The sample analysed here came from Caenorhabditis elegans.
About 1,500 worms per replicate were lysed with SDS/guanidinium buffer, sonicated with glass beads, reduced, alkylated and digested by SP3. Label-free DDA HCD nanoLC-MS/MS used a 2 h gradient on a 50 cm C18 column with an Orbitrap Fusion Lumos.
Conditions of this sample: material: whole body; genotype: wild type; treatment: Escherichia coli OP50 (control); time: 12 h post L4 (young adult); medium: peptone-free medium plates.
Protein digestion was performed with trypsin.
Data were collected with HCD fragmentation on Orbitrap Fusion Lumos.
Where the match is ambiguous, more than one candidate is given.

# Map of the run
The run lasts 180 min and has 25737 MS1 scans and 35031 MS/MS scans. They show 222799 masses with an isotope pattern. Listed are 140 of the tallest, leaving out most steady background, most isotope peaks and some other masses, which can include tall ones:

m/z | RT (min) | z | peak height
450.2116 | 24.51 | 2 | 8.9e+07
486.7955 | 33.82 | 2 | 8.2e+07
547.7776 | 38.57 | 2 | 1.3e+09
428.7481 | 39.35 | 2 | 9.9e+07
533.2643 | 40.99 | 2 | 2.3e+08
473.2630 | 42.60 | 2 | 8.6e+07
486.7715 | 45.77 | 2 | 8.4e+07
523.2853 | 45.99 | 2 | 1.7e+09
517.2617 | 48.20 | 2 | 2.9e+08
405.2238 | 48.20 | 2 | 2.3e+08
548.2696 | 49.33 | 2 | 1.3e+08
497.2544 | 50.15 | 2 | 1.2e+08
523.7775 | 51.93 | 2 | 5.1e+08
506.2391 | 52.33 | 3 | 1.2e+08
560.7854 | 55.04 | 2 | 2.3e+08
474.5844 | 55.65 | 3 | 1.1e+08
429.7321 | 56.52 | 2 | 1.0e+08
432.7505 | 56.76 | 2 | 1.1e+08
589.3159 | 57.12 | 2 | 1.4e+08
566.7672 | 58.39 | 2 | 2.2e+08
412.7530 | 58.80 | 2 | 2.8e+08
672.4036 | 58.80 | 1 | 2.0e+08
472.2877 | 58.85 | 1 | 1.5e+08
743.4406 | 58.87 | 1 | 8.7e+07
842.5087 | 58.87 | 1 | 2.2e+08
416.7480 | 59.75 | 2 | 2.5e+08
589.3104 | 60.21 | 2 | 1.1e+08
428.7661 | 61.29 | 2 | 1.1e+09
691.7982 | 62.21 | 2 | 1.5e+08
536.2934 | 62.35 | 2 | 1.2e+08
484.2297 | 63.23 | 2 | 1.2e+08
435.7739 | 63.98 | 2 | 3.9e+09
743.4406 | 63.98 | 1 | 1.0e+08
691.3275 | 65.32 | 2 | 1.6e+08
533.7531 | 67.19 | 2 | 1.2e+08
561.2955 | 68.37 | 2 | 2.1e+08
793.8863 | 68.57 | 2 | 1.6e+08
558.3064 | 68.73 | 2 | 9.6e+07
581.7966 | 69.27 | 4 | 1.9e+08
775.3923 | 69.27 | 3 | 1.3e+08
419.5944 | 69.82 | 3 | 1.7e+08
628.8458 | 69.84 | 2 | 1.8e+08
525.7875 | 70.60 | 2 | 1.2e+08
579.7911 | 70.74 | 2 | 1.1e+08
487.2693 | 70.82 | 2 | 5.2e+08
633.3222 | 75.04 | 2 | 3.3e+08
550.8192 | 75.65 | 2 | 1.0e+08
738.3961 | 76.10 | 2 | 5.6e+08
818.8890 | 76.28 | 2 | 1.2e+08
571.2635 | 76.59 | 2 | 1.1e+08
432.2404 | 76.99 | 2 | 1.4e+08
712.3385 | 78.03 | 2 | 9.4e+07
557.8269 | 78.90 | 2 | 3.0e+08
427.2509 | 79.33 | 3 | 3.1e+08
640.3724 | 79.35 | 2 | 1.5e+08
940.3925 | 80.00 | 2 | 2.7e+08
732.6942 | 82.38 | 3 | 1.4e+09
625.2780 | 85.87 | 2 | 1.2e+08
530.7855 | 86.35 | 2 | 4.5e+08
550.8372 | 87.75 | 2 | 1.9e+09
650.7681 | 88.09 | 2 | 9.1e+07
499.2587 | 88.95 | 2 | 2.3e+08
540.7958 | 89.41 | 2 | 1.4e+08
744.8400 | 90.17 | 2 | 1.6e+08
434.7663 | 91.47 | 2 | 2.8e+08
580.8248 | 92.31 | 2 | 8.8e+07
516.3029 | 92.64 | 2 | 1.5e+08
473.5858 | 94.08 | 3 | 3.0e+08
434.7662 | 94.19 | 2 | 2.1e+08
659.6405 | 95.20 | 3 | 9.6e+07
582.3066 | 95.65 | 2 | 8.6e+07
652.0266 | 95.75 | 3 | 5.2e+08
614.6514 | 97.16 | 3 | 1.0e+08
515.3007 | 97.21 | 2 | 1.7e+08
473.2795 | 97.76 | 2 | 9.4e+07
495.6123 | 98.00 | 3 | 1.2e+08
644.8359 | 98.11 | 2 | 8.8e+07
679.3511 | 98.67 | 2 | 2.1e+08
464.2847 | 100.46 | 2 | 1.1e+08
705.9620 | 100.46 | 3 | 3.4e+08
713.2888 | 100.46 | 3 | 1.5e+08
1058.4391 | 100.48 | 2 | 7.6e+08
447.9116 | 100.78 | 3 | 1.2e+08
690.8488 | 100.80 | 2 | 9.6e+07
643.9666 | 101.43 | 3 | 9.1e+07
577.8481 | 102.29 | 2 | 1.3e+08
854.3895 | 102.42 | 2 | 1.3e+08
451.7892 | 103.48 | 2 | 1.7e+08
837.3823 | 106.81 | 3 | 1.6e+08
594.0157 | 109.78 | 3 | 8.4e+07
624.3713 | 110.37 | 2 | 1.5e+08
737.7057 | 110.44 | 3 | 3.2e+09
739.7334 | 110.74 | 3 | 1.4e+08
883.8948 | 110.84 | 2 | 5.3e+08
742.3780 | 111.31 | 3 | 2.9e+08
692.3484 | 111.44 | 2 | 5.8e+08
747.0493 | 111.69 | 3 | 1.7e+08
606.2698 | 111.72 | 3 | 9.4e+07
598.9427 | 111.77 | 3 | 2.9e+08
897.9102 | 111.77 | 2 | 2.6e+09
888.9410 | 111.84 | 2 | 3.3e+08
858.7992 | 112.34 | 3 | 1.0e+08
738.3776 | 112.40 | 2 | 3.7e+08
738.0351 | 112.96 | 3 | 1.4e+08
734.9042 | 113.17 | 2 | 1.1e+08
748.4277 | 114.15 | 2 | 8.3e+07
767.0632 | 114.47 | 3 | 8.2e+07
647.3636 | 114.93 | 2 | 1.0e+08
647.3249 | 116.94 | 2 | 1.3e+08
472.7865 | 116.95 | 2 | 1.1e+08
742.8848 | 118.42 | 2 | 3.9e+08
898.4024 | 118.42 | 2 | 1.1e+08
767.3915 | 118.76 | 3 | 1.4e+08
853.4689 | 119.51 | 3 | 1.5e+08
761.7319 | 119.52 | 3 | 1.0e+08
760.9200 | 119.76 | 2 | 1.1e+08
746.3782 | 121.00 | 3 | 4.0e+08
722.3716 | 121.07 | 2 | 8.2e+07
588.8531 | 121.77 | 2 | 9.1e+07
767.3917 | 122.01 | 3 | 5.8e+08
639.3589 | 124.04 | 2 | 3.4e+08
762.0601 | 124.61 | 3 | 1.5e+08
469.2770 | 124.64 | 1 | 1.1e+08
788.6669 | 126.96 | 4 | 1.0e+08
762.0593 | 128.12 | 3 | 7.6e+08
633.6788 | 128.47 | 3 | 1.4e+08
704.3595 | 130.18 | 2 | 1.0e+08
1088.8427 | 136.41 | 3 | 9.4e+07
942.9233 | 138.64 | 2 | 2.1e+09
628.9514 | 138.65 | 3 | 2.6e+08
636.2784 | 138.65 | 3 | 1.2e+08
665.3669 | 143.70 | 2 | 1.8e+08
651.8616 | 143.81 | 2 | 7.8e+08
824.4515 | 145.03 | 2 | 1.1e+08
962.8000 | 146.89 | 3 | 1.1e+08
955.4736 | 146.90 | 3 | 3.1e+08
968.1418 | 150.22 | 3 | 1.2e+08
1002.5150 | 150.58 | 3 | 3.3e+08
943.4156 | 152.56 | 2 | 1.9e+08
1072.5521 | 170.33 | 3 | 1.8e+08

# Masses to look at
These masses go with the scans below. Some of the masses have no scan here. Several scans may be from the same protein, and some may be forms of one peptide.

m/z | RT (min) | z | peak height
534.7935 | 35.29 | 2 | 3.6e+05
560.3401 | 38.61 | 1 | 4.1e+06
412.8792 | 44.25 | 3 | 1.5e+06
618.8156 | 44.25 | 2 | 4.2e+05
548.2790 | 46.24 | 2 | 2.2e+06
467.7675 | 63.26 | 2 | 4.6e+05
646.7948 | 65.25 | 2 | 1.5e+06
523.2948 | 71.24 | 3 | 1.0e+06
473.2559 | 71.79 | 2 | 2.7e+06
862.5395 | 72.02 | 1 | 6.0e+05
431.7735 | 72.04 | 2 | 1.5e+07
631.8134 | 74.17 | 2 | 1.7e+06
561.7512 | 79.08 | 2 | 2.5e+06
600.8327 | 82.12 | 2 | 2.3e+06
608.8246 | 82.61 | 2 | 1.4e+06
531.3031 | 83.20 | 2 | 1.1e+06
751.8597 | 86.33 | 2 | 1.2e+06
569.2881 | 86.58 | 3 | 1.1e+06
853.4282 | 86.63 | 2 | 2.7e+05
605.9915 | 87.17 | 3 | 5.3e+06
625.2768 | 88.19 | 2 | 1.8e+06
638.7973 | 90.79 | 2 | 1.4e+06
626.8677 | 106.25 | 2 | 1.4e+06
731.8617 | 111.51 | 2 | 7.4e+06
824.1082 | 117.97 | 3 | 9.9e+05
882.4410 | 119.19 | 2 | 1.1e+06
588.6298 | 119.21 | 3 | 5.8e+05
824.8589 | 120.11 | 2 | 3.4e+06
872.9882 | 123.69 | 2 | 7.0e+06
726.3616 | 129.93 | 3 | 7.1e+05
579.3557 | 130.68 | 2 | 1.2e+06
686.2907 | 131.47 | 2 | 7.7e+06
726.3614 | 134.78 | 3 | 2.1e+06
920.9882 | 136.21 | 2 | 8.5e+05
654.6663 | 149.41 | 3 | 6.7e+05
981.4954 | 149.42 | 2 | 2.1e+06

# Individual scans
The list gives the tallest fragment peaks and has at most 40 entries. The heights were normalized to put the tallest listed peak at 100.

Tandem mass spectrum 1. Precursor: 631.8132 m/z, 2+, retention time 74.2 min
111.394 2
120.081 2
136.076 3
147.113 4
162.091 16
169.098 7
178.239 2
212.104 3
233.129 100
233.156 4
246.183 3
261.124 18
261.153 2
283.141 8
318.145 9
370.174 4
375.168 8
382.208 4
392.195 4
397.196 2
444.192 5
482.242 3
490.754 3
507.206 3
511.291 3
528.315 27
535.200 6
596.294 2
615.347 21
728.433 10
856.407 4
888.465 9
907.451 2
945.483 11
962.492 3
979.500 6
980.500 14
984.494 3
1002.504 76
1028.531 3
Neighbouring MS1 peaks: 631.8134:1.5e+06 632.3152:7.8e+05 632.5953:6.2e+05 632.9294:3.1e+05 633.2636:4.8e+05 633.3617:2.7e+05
Leading candidate: [Delta:H(2)C(2)]-AYGGC[Carbamidomethyl]LSPNAVK [0.60]
From: Large ribosomal subunit protein eL34 (rpl-34, A3QMC5), if the peptide is right
Assigned peaks:
* 136.076 = imm Y
* 147.113 = y1
* 212.104 = int(PN)
* 233.129 = a2
* 246.183 = y2
* 261.124 = b2
* 283.141 = int(PNA)
* 318.145 = b3
* 370.174 = int(SPNA)
* 375.168 = b4
* 382.208 = int(PNAV)
* 507.206 = a5
* 511.291 = y5-NH3
* 528.315 = y5
* 535.200 = b5
* 615.347 = y6
* 728.433 = y7
* 888.465 = y8
* 945.483 = y9
* 984.494 = y10-H2O
* 1002.504 = y10

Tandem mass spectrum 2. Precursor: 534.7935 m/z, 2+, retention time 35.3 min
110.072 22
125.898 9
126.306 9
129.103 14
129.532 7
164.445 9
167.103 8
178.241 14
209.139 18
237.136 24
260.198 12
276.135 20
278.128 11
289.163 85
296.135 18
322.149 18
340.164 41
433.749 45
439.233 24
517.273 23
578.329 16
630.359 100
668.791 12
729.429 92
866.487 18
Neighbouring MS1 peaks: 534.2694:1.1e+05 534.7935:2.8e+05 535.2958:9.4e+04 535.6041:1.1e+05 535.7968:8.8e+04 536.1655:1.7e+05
Leading candidate: TTHVLIDNR [0.99]
From: Mitochondrial import inner membrane translocase subunit Tim21 (CELE_F56B3.11, Q9TXR7)
Assigned peaks:
* 110.072 = imm H
* 209.139 = int(HV-CO)
* 237.136 = int(HV)
* 289.163 = y2
* 322.149 = b3-H2O
* 340.164 = b3
* 433.749 = y7²⁺
* 439.233 = b4
* 517.273 = y4
* 630.359 = y5
* 729.429 = y6
* 866.487 = y7

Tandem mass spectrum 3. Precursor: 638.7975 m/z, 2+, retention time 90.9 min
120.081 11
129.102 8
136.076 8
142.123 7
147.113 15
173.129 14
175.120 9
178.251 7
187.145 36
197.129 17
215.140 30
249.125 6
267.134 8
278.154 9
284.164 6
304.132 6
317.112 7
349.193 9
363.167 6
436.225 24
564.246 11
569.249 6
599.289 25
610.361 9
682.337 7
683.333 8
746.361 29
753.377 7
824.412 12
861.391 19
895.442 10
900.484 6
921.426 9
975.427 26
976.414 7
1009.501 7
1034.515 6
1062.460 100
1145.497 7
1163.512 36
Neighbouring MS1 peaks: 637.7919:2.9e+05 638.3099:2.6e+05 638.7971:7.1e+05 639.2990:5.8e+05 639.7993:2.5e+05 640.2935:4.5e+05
Leading candidate: LTSNDFYSAMK [0.99]
From: N-acetyltransferase domain-containing protein (CELE_F21C10.9, Q19661)
Assigned peaks:
* 120.081 = imm F
* 129.102 = y1-H2O
* 136.076 = imm Y
* 147.113 = y1
* 187.145 = a2
* 197.129 = b2-H2O
* 215.140 = b2
* 278.154 = y2
* 284.164 = b3-H2O
* 317.112 = int(SND)
* 349.193 = y3
* 436.225 = y4
* 599.289 = y5
* 746.361 = y6
* 861.391 = y7
* 975.427 = y8
* 1062.460 = y9
* 1145.497 = y10-H2O
* 1163.512 = y10

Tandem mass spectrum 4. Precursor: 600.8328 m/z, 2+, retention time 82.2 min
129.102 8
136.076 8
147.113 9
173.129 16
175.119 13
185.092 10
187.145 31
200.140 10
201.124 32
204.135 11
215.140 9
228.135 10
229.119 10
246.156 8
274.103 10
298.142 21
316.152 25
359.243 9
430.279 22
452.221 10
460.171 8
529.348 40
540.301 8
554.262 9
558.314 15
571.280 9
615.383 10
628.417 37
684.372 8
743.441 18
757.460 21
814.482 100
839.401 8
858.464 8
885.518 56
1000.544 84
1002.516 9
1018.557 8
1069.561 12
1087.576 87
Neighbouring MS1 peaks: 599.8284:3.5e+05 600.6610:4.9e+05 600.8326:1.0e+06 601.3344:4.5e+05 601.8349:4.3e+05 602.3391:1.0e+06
Leading candidate: ISDAGEVVAIAR [0.99]
From: Kettin homolog (ketn-1, V6CLP5)
Assigned peaks:
* 173.129 = a2
* 175.119 = y1
* 201.124 = b2
* 229.119 = int(EV)
* 246.156 = y2
* 274.103 = int(SDA)
* 298.142 = b3-H2O
* 316.152 = b3
* 359.243 = y3
* 430.279 = y4
* 529.348 = y5
* 628.417 = y6
* 757.460 = y7
* 814.482 = y8
* 885.518 = y9
* 1000.544 = y10
* 1069.561 = y11-H2O
* 1087.576 = y11

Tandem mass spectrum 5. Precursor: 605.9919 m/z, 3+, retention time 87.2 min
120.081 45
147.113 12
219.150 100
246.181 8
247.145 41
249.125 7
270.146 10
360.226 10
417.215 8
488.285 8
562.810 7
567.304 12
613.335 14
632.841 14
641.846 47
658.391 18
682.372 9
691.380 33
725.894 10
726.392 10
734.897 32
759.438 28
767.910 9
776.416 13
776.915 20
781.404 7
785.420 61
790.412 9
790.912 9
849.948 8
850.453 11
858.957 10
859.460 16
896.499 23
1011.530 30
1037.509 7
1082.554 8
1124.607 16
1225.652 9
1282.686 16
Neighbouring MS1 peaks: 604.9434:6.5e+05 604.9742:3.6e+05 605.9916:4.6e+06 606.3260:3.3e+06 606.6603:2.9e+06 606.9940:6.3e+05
Leading candidate: VFTSVGTLDHTGIQNVK [0.99]
From: LYSozyme (lys-4, Q20964)
Assigned peaks:
* 120.081 = imm F
* 147.113 = y1
* 219.150 = a2
* 246.181 = y2
* 247.145 = b2
* 249.125 = int(FT)
* 360.226 = y3
* 417.215 = b4-H2O
* 488.285 = y4
* 562.810 = y10²⁺
* 613.335 = y11²⁺
* 632.841 = y12-H2O²⁺
* 641.846 = y12²⁺
* 658.391 = y6
* 682.372 = y13-H2O²⁺
* 691.380 = y13²⁺
* 725.894 = y14-H2O²⁺
* 726.392 = y14-NH3²⁺
* 734.897 = y14²⁺
* 759.438 = y7
* 776.416 = y15-H2O²⁺
* 776.915 = y15-NH3²⁺
* 785.420 = y15²⁺
* 849.948 = y16-H2O²⁺
* 850.453 = y16-NH3²⁺
* 858.957 = y16²⁺
* 859.460 = y16²⁺ iso1
* 896.499 = y8
* 1011.530 = y9
* 1124.607 = y10
* 1225.652 = y11
* 1282.686 = y12

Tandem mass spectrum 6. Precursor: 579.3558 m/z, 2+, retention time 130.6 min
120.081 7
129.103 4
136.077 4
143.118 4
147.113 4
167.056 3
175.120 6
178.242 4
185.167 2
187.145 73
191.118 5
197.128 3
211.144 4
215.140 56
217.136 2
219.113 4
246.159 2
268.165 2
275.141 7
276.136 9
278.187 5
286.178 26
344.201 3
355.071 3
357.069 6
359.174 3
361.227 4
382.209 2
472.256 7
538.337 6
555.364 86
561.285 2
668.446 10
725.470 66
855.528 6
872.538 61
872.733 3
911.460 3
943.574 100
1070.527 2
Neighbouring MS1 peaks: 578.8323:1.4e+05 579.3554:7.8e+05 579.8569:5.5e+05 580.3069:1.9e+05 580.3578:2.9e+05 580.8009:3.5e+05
Leading candidate: TLAFGIPLVAR [0.99]
From: ATP-dependent RNA helicase (CELE_F55F8.2, P91340)
Assigned peaks:
* 120.081 = imm F
* 175.120 = y1
* 187.145 = a2
* 191.118 = int(AF-CO)
* 197.128 = b2-H2O
* 211.144 = int(IP)
* 215.140 = b2
* 219.113 = int(AF)
* 246.159 = y2
* 268.165 = b3-H2O
* 276.136 = int(AFG)
* 278.187 = y5²⁺
* 286.178 = b3
* 472.256 = b5-H2O
* 538.337 = y5-NH3
* 555.364 = y5
* 668.446 = y6
* 725.470 = y7
* 872.538 = y8
* 943.574 = y9

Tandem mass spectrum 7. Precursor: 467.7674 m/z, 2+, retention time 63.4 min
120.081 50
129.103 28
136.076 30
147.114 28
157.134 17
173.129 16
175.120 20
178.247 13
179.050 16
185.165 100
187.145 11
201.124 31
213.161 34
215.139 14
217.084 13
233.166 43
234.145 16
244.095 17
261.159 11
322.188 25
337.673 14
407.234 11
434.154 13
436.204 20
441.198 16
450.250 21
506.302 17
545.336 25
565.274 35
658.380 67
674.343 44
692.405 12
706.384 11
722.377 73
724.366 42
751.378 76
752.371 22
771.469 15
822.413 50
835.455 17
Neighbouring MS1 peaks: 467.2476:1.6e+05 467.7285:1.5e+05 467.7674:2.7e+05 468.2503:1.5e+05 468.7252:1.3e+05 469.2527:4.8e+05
Leading candidate: VLSEVM[Oxidation]LK [0.85]
From: N-acetyltransferase domain-containing protein (CELE_F21C10.9, Q19661)
Assigned peaks:
* 129.103 = y1-H2O
* 147.114 = y1
* 185.165 = a2
* 213.161 = b2
* 407.234 = y3
* 506.302 = y4
* 658.380 = y6-CH4SO
* 722.377 = y6
* 771.469 = y7-CH4SO
* 835.455 = y7

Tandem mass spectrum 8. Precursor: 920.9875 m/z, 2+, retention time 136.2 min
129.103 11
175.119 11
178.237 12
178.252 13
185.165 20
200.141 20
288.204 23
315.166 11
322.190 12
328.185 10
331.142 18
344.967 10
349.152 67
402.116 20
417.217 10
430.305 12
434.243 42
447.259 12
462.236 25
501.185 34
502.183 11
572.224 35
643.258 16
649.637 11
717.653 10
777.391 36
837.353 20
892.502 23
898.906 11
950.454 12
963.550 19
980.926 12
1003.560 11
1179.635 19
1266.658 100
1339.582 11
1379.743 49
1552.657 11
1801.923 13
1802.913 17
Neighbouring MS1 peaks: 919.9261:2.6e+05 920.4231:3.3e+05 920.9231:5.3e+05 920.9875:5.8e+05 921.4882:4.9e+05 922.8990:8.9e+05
Leading candidate: FSNIISTDAGIYEIVAK [0.90]
From: Kettin homolog (ketn-1, V6CLP5)
Assigned peaks:
* 129.103 = y1-H2O
* 200.141 = y2-H2O
* 315.166 = int(SNI)
* 331.142 = b3-H2O
* 349.152 = b3
* 430.305 = y4
* 434.243 = a4
* 462.236 = b4
* 892.502 = y8
* 963.550 = y9
* 1179.635 = y11
* 1266.658 = y12
* 1379.743 = y13

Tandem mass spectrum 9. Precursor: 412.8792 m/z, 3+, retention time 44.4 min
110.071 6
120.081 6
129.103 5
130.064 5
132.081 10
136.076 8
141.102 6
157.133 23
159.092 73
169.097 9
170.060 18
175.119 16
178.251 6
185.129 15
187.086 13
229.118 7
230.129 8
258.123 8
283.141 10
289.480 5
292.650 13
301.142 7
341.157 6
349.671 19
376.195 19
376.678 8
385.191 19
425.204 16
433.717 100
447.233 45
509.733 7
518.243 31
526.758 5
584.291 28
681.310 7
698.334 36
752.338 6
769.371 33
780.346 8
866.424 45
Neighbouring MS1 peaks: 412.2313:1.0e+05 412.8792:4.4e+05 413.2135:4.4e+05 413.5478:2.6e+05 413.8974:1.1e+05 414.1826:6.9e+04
Leading candidate: LAWPANHASNR [0.99]
From: LYSozyme (lys-4, Q20964)
Assigned peaks:
* 110.071 = imm H
* 141.102 = int(PA-CO)
* 157.133 = a2
* 159.092 = imm W
* 169.097 = int(PA)
* 175.119 = y1
* 185.129 = b2
* 230.129 = int(AW-CO)
* 258.123 = int(AW)
* 283.141 = int(PAN)
* 289.480 = y8³⁺
* 292.650 = y5²⁺
* 341.157 = y6-NH3²⁺
* 349.671 = y6²⁺
* 376.195 = y3
* 376.678 = y7-NH3²⁺
* 385.191 = y7²⁺
* 425.204 = y8-NH3²⁺
* 433.717 = y8²⁺
* 447.233 = y4
* 518.243 = y9-NH3²⁺
* 526.758 = y9²⁺
* 584.291 = y5
* 681.310 = y6-NH3
* 698.334 = y6
* 752.338 = y7-NH3
* 769.371 = y7
* 866.424 = y8

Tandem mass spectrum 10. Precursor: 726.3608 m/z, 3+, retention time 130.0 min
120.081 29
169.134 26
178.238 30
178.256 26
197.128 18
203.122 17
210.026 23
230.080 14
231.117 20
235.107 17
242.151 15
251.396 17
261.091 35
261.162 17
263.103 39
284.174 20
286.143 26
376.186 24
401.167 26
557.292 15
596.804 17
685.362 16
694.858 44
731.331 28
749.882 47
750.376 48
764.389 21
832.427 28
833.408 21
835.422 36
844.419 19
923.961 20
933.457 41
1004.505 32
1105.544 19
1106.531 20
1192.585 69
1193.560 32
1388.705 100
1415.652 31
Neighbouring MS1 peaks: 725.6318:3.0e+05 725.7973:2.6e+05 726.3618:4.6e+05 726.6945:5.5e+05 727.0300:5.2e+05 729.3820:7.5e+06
Leading candidate: N[Deamidated]GIDFIQPVSTATFQC[Carbamidomethyl]IHK [0.90]
From: LYSozyme (lys-4, Q20964)
Assigned peaks:
* 120.081 = imm F
* 169.134 = int(PV-CO)
* 197.128 = int(PV)
* 242.151 = int(IQ)
* 261.162 = int(FI)
* 263.103 = int(DF)
* 284.174 = y2
* 286.143 = b3
* 376.186 = int(IDF)
* 401.167 = b4
* 557.292 = y4
* 596.804 = y10²⁺
* 685.362 = y5
* 694.858 = y12²⁺
* 749.882 = y13-H2O²⁺
* 750.376 = y13-NH3²⁺
* 832.427 = y6
* 933.457 = y7
* 1004.505 = y8
* 1105.544 = y9
* 1192.585 = y10
* 1388.705 = y12

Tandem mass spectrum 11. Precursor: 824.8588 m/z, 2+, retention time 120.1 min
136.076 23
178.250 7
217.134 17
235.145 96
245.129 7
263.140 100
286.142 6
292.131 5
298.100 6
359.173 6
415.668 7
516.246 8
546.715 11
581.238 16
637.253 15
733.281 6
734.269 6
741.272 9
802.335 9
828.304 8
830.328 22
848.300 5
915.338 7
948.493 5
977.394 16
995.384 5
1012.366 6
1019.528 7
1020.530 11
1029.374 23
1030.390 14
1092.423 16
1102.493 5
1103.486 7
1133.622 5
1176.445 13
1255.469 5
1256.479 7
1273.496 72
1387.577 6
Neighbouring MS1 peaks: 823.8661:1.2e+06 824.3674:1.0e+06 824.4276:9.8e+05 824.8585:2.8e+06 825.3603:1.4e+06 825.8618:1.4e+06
Leading candidate: VYIPFNSSC[Carbamidomethyl]HFDY [0.99]
From: N-acetyltransferase domain-containing protein (CELE_F21C10.9, Q19661)
Assigned peaks:
* 136.076 = imm Y
* 235.145 = a2
* 245.129 = b2-H2O
* 263.140 = b2
* 298.100 = int(C[Carbamidomethyl]H)
* 359.173 = int(PFN)
* 581.238 = y4
* 637.253 = y10²⁺
* 741.272 = y5
* 828.304 = y6
* 915.338 = y7
* 1012.366 = y8-NH3
* 1029.374 = y8
* 1176.445 = y9
* 1255.469 = y10-H2O
* 1256.479 = y10-NH3
* 1273.496 = y10

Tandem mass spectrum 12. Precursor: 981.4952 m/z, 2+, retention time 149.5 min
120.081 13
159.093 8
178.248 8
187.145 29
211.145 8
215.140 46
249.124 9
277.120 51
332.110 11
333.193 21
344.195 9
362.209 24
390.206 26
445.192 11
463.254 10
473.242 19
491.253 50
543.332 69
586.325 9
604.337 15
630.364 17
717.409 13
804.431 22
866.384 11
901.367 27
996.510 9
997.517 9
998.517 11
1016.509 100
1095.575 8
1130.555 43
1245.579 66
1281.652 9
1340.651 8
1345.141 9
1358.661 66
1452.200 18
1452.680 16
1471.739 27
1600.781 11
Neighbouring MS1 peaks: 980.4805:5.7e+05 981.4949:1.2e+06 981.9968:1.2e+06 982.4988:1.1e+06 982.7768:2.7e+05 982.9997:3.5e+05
Leading candidate: TLFEIIDNPDSSSPLWK [0.99]
From: N-acetyltransferase domain-containing protein (CELE_F21C10.9, Q19661)
Assigned peaks:
* 120.081 = imm F
* 159.093 = imm W
* 187.145 = a2
* 211.145 = int(PL)
* 215.140 = b2
* 249.124 = int(FE-CO)
* 277.120 = int(FE)
* 333.193 = y2
* 344.195 = b3-H2O
* 362.209 = b3
* 390.206 = int(LFE)
* 463.254 = a4
* 473.242 = b4-H2O
* 491.253 = b4
* 543.332 = y4
* 586.325 = b5-H2O
* 604.337 = b5
* 630.364 = y5
* 804.431 = y7
* 1016.509 = y9
* 1130.555 = y10
* 1340.651 = y12-H2O
* 1358.661 = y12
* 1471.739 = y13
* 1600.781 = y14

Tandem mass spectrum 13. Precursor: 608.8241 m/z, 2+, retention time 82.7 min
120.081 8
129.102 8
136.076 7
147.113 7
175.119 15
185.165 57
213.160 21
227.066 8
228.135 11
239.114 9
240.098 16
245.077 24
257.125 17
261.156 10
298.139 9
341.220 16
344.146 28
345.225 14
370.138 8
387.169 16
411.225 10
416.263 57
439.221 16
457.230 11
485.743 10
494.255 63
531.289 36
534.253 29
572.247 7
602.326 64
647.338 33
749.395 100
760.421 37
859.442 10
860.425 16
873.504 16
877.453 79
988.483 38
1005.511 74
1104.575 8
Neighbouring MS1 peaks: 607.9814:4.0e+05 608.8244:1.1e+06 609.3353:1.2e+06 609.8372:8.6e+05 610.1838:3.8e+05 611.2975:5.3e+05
Leading candidate: EDVIIIGSENK [0.99]
From: Abnormal cell migration protein 18-like fibronectin type I domain-containing protein (CELE_F25E2.2, G4SF79)
Assigned peaks:
* 129.102 = y1-H2O
* 147.113 = y1
* 227.066 = b2-H2O
* 245.077 = b2
* 261.156 = y2
* 344.146 = b3
* 439.221 = b4-H2O
* 457.230 = b4
* 534.253 = y5
* 647.338 = y6
* 760.421 = y7
* 873.504 = y8

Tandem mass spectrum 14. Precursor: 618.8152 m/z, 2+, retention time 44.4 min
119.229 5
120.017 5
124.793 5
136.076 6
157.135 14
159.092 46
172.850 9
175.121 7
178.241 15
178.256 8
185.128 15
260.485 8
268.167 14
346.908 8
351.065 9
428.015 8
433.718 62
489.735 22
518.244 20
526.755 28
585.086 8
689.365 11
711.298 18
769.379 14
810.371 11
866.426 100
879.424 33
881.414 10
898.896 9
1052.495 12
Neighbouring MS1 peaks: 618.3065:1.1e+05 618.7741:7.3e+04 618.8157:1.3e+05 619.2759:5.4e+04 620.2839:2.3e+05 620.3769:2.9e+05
The same neutral mass as scan 9, at another charge and at about the same time. Recurring here: scan 9's b2, y1, y7, y8, y8²⁺ and y9²⁺.
Leading candidate: LAWPANHASNR [0.90]
From: LYSozyme (lys-4, Q20964)
Assigned peaks:
* 157.135 = a2
* 159.092 = imm W
* 175.121 = y1
* 185.128 = b2
* 433.718 = y8²⁺
* 518.244 = y9-NH3²⁺
* 526.755 = y9²⁺
* 769.379 = y7
* 866.426 = y8
* 1052.495 = y9

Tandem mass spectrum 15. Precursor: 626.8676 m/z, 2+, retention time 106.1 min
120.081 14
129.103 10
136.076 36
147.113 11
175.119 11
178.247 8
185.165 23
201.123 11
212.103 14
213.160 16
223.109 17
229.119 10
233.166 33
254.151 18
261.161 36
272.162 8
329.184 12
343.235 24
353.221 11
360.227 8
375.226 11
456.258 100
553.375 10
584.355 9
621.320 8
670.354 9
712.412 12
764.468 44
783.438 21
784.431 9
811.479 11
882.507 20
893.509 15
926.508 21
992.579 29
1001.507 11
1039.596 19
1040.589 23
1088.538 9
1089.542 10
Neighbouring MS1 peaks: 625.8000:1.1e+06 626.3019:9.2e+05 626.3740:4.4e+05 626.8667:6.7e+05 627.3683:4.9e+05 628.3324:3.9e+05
Leading candidate: GLTVVLVDPPSR [0.99]
From: ATP-dependent RNA helicase (CELE_F55F8.2, P91340)
Assigned peaks:
* 175.119 = y1
* 254.151 = b3-H2O
* 272.162 = b3
* 353.221 = b4-H2O
* 456.258 = y4
* 670.354 = y6
* 783.438 = y7
* 882.507 = y8

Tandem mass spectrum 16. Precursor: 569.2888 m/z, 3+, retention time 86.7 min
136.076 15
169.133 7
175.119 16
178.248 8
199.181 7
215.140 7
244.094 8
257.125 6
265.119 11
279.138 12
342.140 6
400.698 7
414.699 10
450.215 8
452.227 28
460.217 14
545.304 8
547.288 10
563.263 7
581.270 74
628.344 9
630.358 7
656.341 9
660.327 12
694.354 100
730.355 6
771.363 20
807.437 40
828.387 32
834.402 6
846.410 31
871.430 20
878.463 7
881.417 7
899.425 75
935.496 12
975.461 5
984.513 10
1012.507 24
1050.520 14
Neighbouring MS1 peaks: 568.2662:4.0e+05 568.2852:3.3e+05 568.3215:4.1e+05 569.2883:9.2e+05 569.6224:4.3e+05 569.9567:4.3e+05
Leading candidate: SRDTPVDGALLENYR [0.99]
From: N-acetyltransferase domain-containing protein (CELE_F21C10.9, Q19661)
Assigned peaks:
* 136.076 = imm Y
* 175.119 = y1
* 244.094 = int(EN)
* 279.138 = b5²⁺
* 342.140 = b3-NH3
* 414.699 = b8²⁺
* 450.215 = b9²⁺
* 452.227 = y3
* 460.217 = b4
* 563.263 = y4-H2O
* 581.270 = y4
* 628.344 = a6
* 656.341 = b6
* 694.354 = y5
* 771.363 = b7
* 807.437 = y6
* 828.387 = b8
* 871.430 = a9
* 881.417 = b9-H2O
* 899.425 = b9
* 935.496 = y8
* 984.513 = a10
* 1012.507 = b10
* 1050.520 = y9

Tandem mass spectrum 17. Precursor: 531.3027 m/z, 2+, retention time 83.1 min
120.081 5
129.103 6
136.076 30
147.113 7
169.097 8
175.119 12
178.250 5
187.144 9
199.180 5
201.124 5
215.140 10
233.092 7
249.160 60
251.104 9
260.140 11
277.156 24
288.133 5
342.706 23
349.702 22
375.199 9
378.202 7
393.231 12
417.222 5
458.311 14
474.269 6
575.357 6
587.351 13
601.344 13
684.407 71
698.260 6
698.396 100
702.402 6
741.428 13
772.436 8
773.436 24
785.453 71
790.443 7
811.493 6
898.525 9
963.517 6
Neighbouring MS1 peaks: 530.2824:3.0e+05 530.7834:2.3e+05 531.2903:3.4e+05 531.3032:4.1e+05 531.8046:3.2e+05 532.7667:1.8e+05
Leading candidate: YITPEIVAR [0.99]
From: ATP-dependent RNA helicase (CELE_F55F8.2, P91340)
Assigned peaks:
* 136.076 = imm Y
* 175.119 = y1
* 187.144 = int(IT-CO)
* 215.140 = int(IT)
* 249.160 = a2
* 277.156 = b2
* 342.706 = y6²⁺
* 378.202 = b3
* 393.231 = y7²⁺
* 458.311 = y4
* 587.351 = y5
* 684.407 = y6
* 785.453 = y7
* 898.525 = y8

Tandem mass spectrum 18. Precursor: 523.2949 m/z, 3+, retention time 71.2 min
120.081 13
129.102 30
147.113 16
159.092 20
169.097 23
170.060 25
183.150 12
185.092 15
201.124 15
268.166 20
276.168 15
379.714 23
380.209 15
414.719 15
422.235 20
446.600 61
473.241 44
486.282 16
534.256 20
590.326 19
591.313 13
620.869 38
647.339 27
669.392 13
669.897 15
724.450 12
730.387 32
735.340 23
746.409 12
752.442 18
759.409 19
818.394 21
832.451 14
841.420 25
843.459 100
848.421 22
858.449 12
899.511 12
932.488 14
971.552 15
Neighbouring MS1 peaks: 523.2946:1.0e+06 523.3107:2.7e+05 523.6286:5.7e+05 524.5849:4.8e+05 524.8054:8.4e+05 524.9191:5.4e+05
Leading candidate: ETPAVVKPVIEETR [0.99]
From: Kettin homolog (ketn-1, V6CLP5)
Assigned peaks:
* 268.166 = int(PAV)
* 276.168 = y2
* 422.235 = y7²⁺
* 446.600 = y12³⁺
* 486.282 = y8²⁺
* 534.256 = y4
* 620.869 = y11²⁺
* 647.339 = y5
* 669.392 = y12²⁺
* 669.897 = y12²⁺ iso1
* 746.409 = y6
* 843.459 = y7
* 971.552 = y8

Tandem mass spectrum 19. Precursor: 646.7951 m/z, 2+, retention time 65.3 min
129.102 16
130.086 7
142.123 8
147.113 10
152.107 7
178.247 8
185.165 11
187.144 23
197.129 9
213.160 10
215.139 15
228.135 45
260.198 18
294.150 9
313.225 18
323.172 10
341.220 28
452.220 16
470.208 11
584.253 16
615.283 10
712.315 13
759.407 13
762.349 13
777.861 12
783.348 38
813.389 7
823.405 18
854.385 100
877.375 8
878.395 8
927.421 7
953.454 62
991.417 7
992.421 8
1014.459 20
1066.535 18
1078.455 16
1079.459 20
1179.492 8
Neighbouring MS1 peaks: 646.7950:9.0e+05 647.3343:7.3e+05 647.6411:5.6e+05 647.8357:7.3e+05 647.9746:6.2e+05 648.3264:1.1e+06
Compared with scan 3, this peptide measures about 16.00 Da heavier. Recurring here: scan 3's b2 and y1. Shifted by that mass: that scan's y2 to 294.150, y4 to 452.220, y5 to 615.283, y6 to 762.349, y7 to 877.375.
Leading candidate: LTSNDFYSAM[Oxidation]K [0.99]
From: N-acetyltransferase domain-containing protein (CELE_F21C10.9, Q19661)
Assigned peaks:
* 129.102 = y1-H2O
* 130.086 = y1-NH3
* 147.113 = y1
* 187.144 = a2
* 197.129 = b2-H2O
* 215.139 = b2
* 294.150 = y2
* 452.220 = y4
* 615.283 = y5
* 762.349 = y6
* 877.375 = y7
* 927.421 = y8-CH4SO
* 991.417 = y8
* 992.421 = y8 iso1
* 1014.459 = y9-CH4SO
* 1078.455 = y9
* 1079.459 = y9 iso1
* 1179.492 = y10
Further peaks fit a co-eluting peptide: AGVLVAAQNC[Carbamidomethyl]YK, 2+, precursor 647.33. Ions: b3 228.135, b4 341.220, y3 470.208, y4 584.253, y6 783.348, y7 854.385, y8 953.454, y9 1066.535

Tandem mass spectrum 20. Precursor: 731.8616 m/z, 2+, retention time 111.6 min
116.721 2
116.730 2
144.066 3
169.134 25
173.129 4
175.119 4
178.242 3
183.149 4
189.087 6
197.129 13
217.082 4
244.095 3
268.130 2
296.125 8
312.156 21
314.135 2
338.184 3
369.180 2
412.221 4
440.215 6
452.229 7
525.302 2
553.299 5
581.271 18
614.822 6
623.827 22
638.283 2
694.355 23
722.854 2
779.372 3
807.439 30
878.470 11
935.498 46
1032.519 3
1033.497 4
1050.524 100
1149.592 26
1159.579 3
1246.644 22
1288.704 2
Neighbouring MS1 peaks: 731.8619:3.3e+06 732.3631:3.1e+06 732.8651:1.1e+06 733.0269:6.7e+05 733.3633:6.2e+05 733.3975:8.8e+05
Relative to scan 16, the neutral mass is about 243.14 Da lighter. Shared peaks include that scan's y1, y3, y4, y5, y6, y8 and y9. Moved by the same mass: that scan's b4 to 217.082 (b2 here).
Leading candidate: DTPVDGALLENYR [0.99]
From: N-acetyltransferase domain-containing protein (CELE_F21C10.9, Q19661)
Assigned peaks:
* 169.134 = int(PV-CO)
* 175.119 = y1
* 189.087 = a2
* 197.129 = int(PV)
* 217.082 = b2
* 244.095 = int(EN)
* 296.125 = b3-H2O
* 312.156 = int(PVD)
* 314.135 = b3
* 338.184 = y2
* 369.180 = int(PVDG)
* 440.215 = int(PVDGA)
* 452.229 = y3
* 553.299 = int(PVDGAL)
* 581.271 = y4
* 614.822 = y11-H2O²⁺
* 623.827 = y11²⁺
* 638.283 = b7-H2O
* 694.355 = y5
* 722.854 = precursor-H2O²⁺
* 807.439 = y6
* 878.470 = y7
* 935.498 = y8
* 1032.519 = y9-H2O
* 1033.497 = y9-NH3
* 1050.524 = y9
* 1149.592 = y10
* 1246.644 = y11

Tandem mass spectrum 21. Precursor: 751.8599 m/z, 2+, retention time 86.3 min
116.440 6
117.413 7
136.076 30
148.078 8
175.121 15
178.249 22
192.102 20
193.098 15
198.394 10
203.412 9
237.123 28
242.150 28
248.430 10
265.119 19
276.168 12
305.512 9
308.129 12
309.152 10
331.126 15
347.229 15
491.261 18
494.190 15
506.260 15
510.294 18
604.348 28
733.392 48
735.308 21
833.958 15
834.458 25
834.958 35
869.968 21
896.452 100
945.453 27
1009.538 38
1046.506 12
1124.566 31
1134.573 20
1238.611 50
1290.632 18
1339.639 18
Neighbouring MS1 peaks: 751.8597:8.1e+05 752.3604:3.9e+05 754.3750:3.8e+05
Leading candidate: YTNDLYELQSTR [0.99]
From: Host cell factor homolog hcf-1 (hcf-1, G5EC23)
Assigned peaks:
* 136.076 = imm Y
* 175.121 = y1
* 237.123 = a2
* 242.150 = int(LQ)
* 265.119 = b2
* 276.168 = y2
* 331.126 = int(TND)
* 491.261 = y4
* 494.190 = b4
* 604.348 = y5
* 733.392 = y6
* 896.452 = y7
* 1009.538 = y8
* 1124.566 = y9
* 1238.611 = y10
* 1339.639 = y11

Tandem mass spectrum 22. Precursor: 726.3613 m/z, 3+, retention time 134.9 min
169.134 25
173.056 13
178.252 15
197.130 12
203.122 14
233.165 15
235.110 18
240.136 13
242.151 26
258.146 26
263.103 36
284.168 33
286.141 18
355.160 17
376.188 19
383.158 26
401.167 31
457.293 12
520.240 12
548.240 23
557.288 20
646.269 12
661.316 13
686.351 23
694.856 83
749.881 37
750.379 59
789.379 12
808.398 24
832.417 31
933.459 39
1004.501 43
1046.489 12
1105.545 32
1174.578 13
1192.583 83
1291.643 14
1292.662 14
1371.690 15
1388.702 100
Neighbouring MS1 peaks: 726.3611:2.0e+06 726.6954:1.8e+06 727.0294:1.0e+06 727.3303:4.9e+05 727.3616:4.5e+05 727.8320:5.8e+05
The same precursor as scan 10, but 5 min later. The peaks in common include scan 10's y4, y6, y7, y8, y9, y10, y12 and y12²⁺.
Leading candidate: N[Deamidated]GIDFIQPVSTATFQC[Carbamidomethyl]IHK [0.98]
From: LYSozyme (lys-4, Q20964)
Assigned peaks:
* 169.134 = int(PV-CO)
* 173.056 = b2
* 197.130 = int(PV)
* 235.110 = int(DF-CO)
* 242.151 = int(IQ)
* 258.146 = a3
* 263.103 = int(DF)
* 284.168 = y2
* 286.141 = b3
* 376.188 = int(IDF)
* 383.158 = b4-H2O
* 401.167 = b4
* 520.240 = a5
* 548.240 = b5
* 557.288 = y4
* 661.316 = b6
* 686.351 = y12-NH3²⁺
* 694.856 = y12²⁺
* 749.881 = y13-H2O²⁺
* 750.379 = y13-NH3²⁺
* 789.379 = b7
* 832.417 = y6
* 933.459 = y7
* 1004.501 = y8
* 1105.545 = y9
* 1174.578 = y10-H2O
* 1192.583 = y10
* 1291.643 = y11
* 1371.690 = y12-NH3
* 1388.702 = y12

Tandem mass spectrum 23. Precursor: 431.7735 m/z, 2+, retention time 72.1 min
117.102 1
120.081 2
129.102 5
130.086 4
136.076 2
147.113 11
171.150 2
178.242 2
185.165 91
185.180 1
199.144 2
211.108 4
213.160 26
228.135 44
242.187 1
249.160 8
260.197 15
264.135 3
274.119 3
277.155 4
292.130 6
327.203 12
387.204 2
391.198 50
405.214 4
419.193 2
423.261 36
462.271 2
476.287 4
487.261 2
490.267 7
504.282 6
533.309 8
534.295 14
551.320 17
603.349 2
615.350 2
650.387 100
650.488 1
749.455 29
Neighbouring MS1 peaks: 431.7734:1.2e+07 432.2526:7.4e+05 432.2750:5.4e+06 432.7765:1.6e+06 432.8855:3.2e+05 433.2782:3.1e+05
Leading candidate: LVVQYIK [0.99]
From: Large ribosomal subunit protein eL34 (rpl-34, A3QMC5)
Assigned peaks:
* 129.102 = y1-H2O
* 130.086 = y1-NH3
* 136.076 = imm Y
* 147.113 = y1
* 171.150 = int(VV-CO)
* 185.165 = a2
* 199.144 = int(VV)
* 213.160 = b2
* 228.135 = int(VQ)
* 242.187 = y2-H2O
* 249.160 = int(YI-CO)
* 260.197 = y2
* 264.135 = int(QY-CO)
* 277.155 = int(YI)
* 292.130 = int(QY)
* 327.203 = int(VVQ)
* 391.198 = int(VQY)
* 405.214 = int(QYI)
* 423.261 = y3
* 490.267 = int(VVQY)
* 504.282 = int(VQYI)
* 533.309 = y4-H2O
* 534.295 = y4-NH3
* 551.320 = y4
* 603.349 = b5
* 650.387 = y5
* 749.455 = y6

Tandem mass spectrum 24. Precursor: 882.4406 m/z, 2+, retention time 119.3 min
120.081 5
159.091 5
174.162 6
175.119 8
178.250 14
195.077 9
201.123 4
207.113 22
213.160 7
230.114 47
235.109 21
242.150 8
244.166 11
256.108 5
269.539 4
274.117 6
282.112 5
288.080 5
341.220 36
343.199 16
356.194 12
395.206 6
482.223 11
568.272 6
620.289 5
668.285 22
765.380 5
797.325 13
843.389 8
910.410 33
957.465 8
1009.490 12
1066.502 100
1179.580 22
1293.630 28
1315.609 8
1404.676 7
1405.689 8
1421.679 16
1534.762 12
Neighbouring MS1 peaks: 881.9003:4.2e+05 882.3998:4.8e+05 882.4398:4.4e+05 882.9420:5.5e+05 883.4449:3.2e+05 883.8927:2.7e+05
Leading candidate: TQLQNIGVLEGEFC[Carbamidomethyl]R [0.99]
From: Kettin homolog (ketn-1, V6CLP5)
Assigned peaks:
* 120.081 = imm F
* 175.119 = y1
* 213.160 = int(VL)
* 230.114 = b2
* 242.150 = int(QL)
* 343.199 = b3
* 356.194 = int(LQN)
* 482.223 = y3
* 568.272 = b5-NH3
* 668.285 = y5
* 797.325 = y6
* 910.410 = y7
* 1009.490 = y8
* 1066.502 = y9
* 1179.580 = y10
* 1293.630 = y11
* 1404.676 = y12-NH3
* 1405.689 = y12-NH3 iso1
* 1421.679 = y12
* 1534.762 = y13

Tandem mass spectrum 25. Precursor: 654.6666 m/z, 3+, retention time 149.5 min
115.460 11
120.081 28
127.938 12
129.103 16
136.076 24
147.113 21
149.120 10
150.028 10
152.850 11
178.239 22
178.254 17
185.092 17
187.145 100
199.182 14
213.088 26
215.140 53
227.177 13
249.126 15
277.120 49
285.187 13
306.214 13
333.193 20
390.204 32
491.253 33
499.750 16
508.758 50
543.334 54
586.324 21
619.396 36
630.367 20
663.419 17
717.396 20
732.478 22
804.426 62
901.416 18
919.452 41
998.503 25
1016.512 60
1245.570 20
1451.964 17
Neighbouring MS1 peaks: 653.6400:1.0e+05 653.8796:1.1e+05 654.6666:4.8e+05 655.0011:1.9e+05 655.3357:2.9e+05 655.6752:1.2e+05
The same neutral mass as scan 12, in a different charge state and at about the same time. The peaks in common include scan 12's b2, b4, y2, y4, y5, y7 and y9.
Leading candidate: TLFEIIDNPDSSSPLWK [0.99]
From: N-acetyltransferase domain-containing protein (CELE_F21C10.9, Q19661)
Assigned peaks:
* 120.081 = imm F
* 129.103 = y1-H2O
* 147.113 = y1
* 185.092 = int(SP)
* 187.145 = a2
* 199.182 = int(II-CO)
* 213.088 = int(PD)
* 215.140 = b2
* 227.177 = int(II)
* 249.126 = int(FE-CO)
* 277.120 = int(FE)
* 333.193 = y2
* 390.204 = int(LFE)
* 491.253 = b4
* 499.750 = y9-H2O²⁺
* 508.758 = y9²⁺
* 543.334 = y4
* 586.324 = b5-H2O
* 630.367 = y5
* 717.396 = y6
* 804.426 = y7
* 919.452 = y8
* 998.503 = y9-H2O
* 1016.512 = y9
* 1245.570 = y11

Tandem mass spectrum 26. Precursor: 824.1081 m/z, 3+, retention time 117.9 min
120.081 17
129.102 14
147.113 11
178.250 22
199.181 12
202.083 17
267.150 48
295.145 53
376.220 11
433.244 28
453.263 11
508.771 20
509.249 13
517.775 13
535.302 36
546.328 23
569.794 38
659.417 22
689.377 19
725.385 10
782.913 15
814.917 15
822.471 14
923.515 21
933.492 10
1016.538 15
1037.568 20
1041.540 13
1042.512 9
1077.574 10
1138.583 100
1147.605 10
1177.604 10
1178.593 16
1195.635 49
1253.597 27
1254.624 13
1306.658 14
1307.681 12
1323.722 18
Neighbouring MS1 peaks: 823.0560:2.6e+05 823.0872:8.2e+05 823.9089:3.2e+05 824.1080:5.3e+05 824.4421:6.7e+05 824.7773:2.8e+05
Leading candidate: ILGHNPGPFTLQGTNTYLLGTGAK [0.99]
From: Beta-lactamase-like protein 2 homolog (Y53F4B.39, Q95Q18)
Assigned peaks:
* 120.081 = imm F
* 129.102 = y1-H2O
* 147.113 = y1
* 199.181 = a2
* 376.220 = y4
* 433.244 = y5
* 453.263 = y9-H2O²⁺
* 508.771 = b10-H2O²⁺
* 517.775 = b10²⁺
* 535.302 = b5
* 546.328 = y6
* 659.417 = y7
* 689.377 = b7
* 822.471 = y8
* 923.515 = y9
* 933.492 = b9
* 1016.538 = b10-H2O
* 1037.568 = y10
* 1177.604 = y12-H2O
* 1178.593 = y12-NH3
* 1195.635 = y12
* 1306.658 = y13-NH3

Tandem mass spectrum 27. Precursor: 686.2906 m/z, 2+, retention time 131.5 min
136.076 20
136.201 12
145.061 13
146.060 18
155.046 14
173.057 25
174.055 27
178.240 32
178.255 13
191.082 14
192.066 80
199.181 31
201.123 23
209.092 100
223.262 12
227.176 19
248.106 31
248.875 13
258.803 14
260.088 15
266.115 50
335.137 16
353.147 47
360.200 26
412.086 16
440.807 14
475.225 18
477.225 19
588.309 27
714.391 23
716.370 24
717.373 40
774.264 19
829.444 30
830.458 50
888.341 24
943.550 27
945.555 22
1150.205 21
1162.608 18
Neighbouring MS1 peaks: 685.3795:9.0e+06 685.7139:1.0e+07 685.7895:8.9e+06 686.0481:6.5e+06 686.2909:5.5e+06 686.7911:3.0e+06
Leading candidate: unidentified

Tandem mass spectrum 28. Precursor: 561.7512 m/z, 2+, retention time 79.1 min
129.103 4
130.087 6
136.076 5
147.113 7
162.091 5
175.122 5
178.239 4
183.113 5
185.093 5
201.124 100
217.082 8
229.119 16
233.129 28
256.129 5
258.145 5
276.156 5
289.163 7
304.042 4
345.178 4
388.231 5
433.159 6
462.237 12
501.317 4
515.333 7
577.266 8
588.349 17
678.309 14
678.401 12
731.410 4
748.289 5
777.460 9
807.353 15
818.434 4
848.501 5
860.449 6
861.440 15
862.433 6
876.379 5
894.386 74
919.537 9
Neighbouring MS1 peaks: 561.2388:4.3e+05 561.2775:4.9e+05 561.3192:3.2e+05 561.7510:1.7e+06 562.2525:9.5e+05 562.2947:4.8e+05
Leading candidate: DLSETDWEK [0.99]
From: N-acetyltransferase domain-containing protein (CELE_F21C10.9, Q19661)
Assigned peaks:
* 129.103 = y1-H2O
* 130.087 = y1-NH3
* 147.113 = y1
* 201.124 = a2
* 217.082 = int(SE)
* 229.119 = b2
* 258.145 = y2-H2O
* 276.156 = y2
* 433.159 = int(SETD)
* 462.237 = y3
* 577.266 = y4
* 678.309 = y5
* 807.353 = y6
* 876.379 = y7-H2O
* 894.386 = y7

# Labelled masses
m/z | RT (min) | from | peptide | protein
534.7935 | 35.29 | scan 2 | TTHVLIDNR | Mitochondrial import inner membrane translocase subunit Tim21 (Q9TXR7)
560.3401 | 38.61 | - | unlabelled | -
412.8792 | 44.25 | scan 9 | LAWPANHASNR | lys-4
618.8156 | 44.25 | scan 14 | LAWPANHASNR | lys-4
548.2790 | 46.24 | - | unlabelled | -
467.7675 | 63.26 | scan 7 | VLSEVM[Oxidation]LK | N-acetyltransferase domain-containing protein (Q19661)
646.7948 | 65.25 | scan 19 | LTSNDFYSAM[Oxidation]K | N-acetyltransferase domain-containing protein (Q19661)
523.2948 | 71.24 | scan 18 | ETPAVVKPVIEETR | ketn-1
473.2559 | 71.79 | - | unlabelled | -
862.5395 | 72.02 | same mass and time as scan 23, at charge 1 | LVVQYIK | rpl-34
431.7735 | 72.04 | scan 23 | LVVQYIK | rpl-34
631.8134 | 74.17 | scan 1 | [Delta:H(2)C(2)]-AYGGC[Carbamidomethyl]LSPNAVK (uncertain) | rpl-34, if the peptide is right
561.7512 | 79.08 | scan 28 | DLSETDWEK | N-acetyltransferase domain-containing protein (Q19661)
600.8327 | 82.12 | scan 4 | ISDAGEVVAIAR | ketn-1
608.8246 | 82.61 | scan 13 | EDVIIIGSENK | Abnormal cell migration protein 18-like fibronectin type I domain-containing protein (G4SF79)
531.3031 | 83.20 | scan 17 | YITPEIVAR | ATP-dependent RNA helicase (P91340)
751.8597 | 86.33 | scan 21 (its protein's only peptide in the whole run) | YTNDLYELQSTR | hcf-1 (rests on one peptide)
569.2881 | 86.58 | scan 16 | SRDTPVDGALLENYR | N-acetyltransferase domain-containing protein (Q19661)
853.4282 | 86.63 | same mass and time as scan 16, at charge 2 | SRDTPVDGALLENYR | N-acetyltransferase domain-containing protein (Q19661)
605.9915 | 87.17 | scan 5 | VFTSVGTLDHTGIQNVK | lys-4
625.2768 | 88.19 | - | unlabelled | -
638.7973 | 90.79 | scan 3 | LTSNDFYSAMK | N-acetyltransferase domain-containing protein (Q19661)
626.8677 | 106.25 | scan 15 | GLTVVLVDPPSR | ATP-dependent RNA helicase (P91340)
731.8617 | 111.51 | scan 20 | DTPVDGALLENYR | N-acetyltransferase domain-containing protein (Q19661)
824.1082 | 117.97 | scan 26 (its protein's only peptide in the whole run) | ILGHNPGPFTLQGTNTYLLGTGAK | Y53F4B.39 (rests on one peptide)
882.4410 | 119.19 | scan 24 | TQLQNIGVLEGEFC[Carbamidomethyl]R | ketn-1
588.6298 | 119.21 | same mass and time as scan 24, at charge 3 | TQLQNIGVLEGEFC[Carbamidomethyl]R | ketn-1
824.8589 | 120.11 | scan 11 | VYIPFNSSC[Carbamidomethyl]HFDY | N-acetyltransferase domain-containing protein (Q19661)
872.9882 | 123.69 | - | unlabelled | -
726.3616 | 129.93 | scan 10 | N[Deamidated]GIDFIQPVSTATFQC[Carbamidomethyl]IHK | lys-4
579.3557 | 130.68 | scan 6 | TLAFGIPLVAR | ATP-dependent RNA helicase (P91340)
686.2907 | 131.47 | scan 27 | unlabelled | -
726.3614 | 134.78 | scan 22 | N[Deamidated]GIDFIQPVSTATFQC[Carbamidomethyl]IHK | lys-4
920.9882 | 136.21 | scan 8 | FSNIISTDAGIYEIVAK | ketn-1
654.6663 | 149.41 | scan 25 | TLFEIIDNPDSSSPLWK | N-acetyltransferase domain-containing protein (Q19661)
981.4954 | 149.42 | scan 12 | TLFEIIDNPDSSSPLWK | N-acetyltransferase domain-containing protein (Q19661)

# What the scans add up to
- Scans 3, 7, 11, 12, 16, 19, 20, 25 and 28: 7 peptides of N-acetyltransferase domain-containing protein (CELE_F21C10.9, Q19661). These scans cover residues 3-19, 122-147, 161-169, 244-251 and 305-317 of its 317 residues.
- Scans 4, 8, 18 and 24: 4 peptides of Kettin homolog (ketn-1, V6CLP5). These scans cover residues 3966-3980, 4161-4172, 4441-4454 and 4704-4720 of its 4963 residues.
- Scans 5, 9, 10, 14 and 22: 3 peptides of LYSozyme (lys-4, Q20964). These scans cover residues 19-37, 47-63 and 116-126 of its 214 residues.
- Scans 6, 15 and 17: 3 peptides of ATP-dependent RNA helicase (CELE_F55F8.2, P91340). These scans cover residues 207-217, 538-549 and 667-675 of its 746 residues.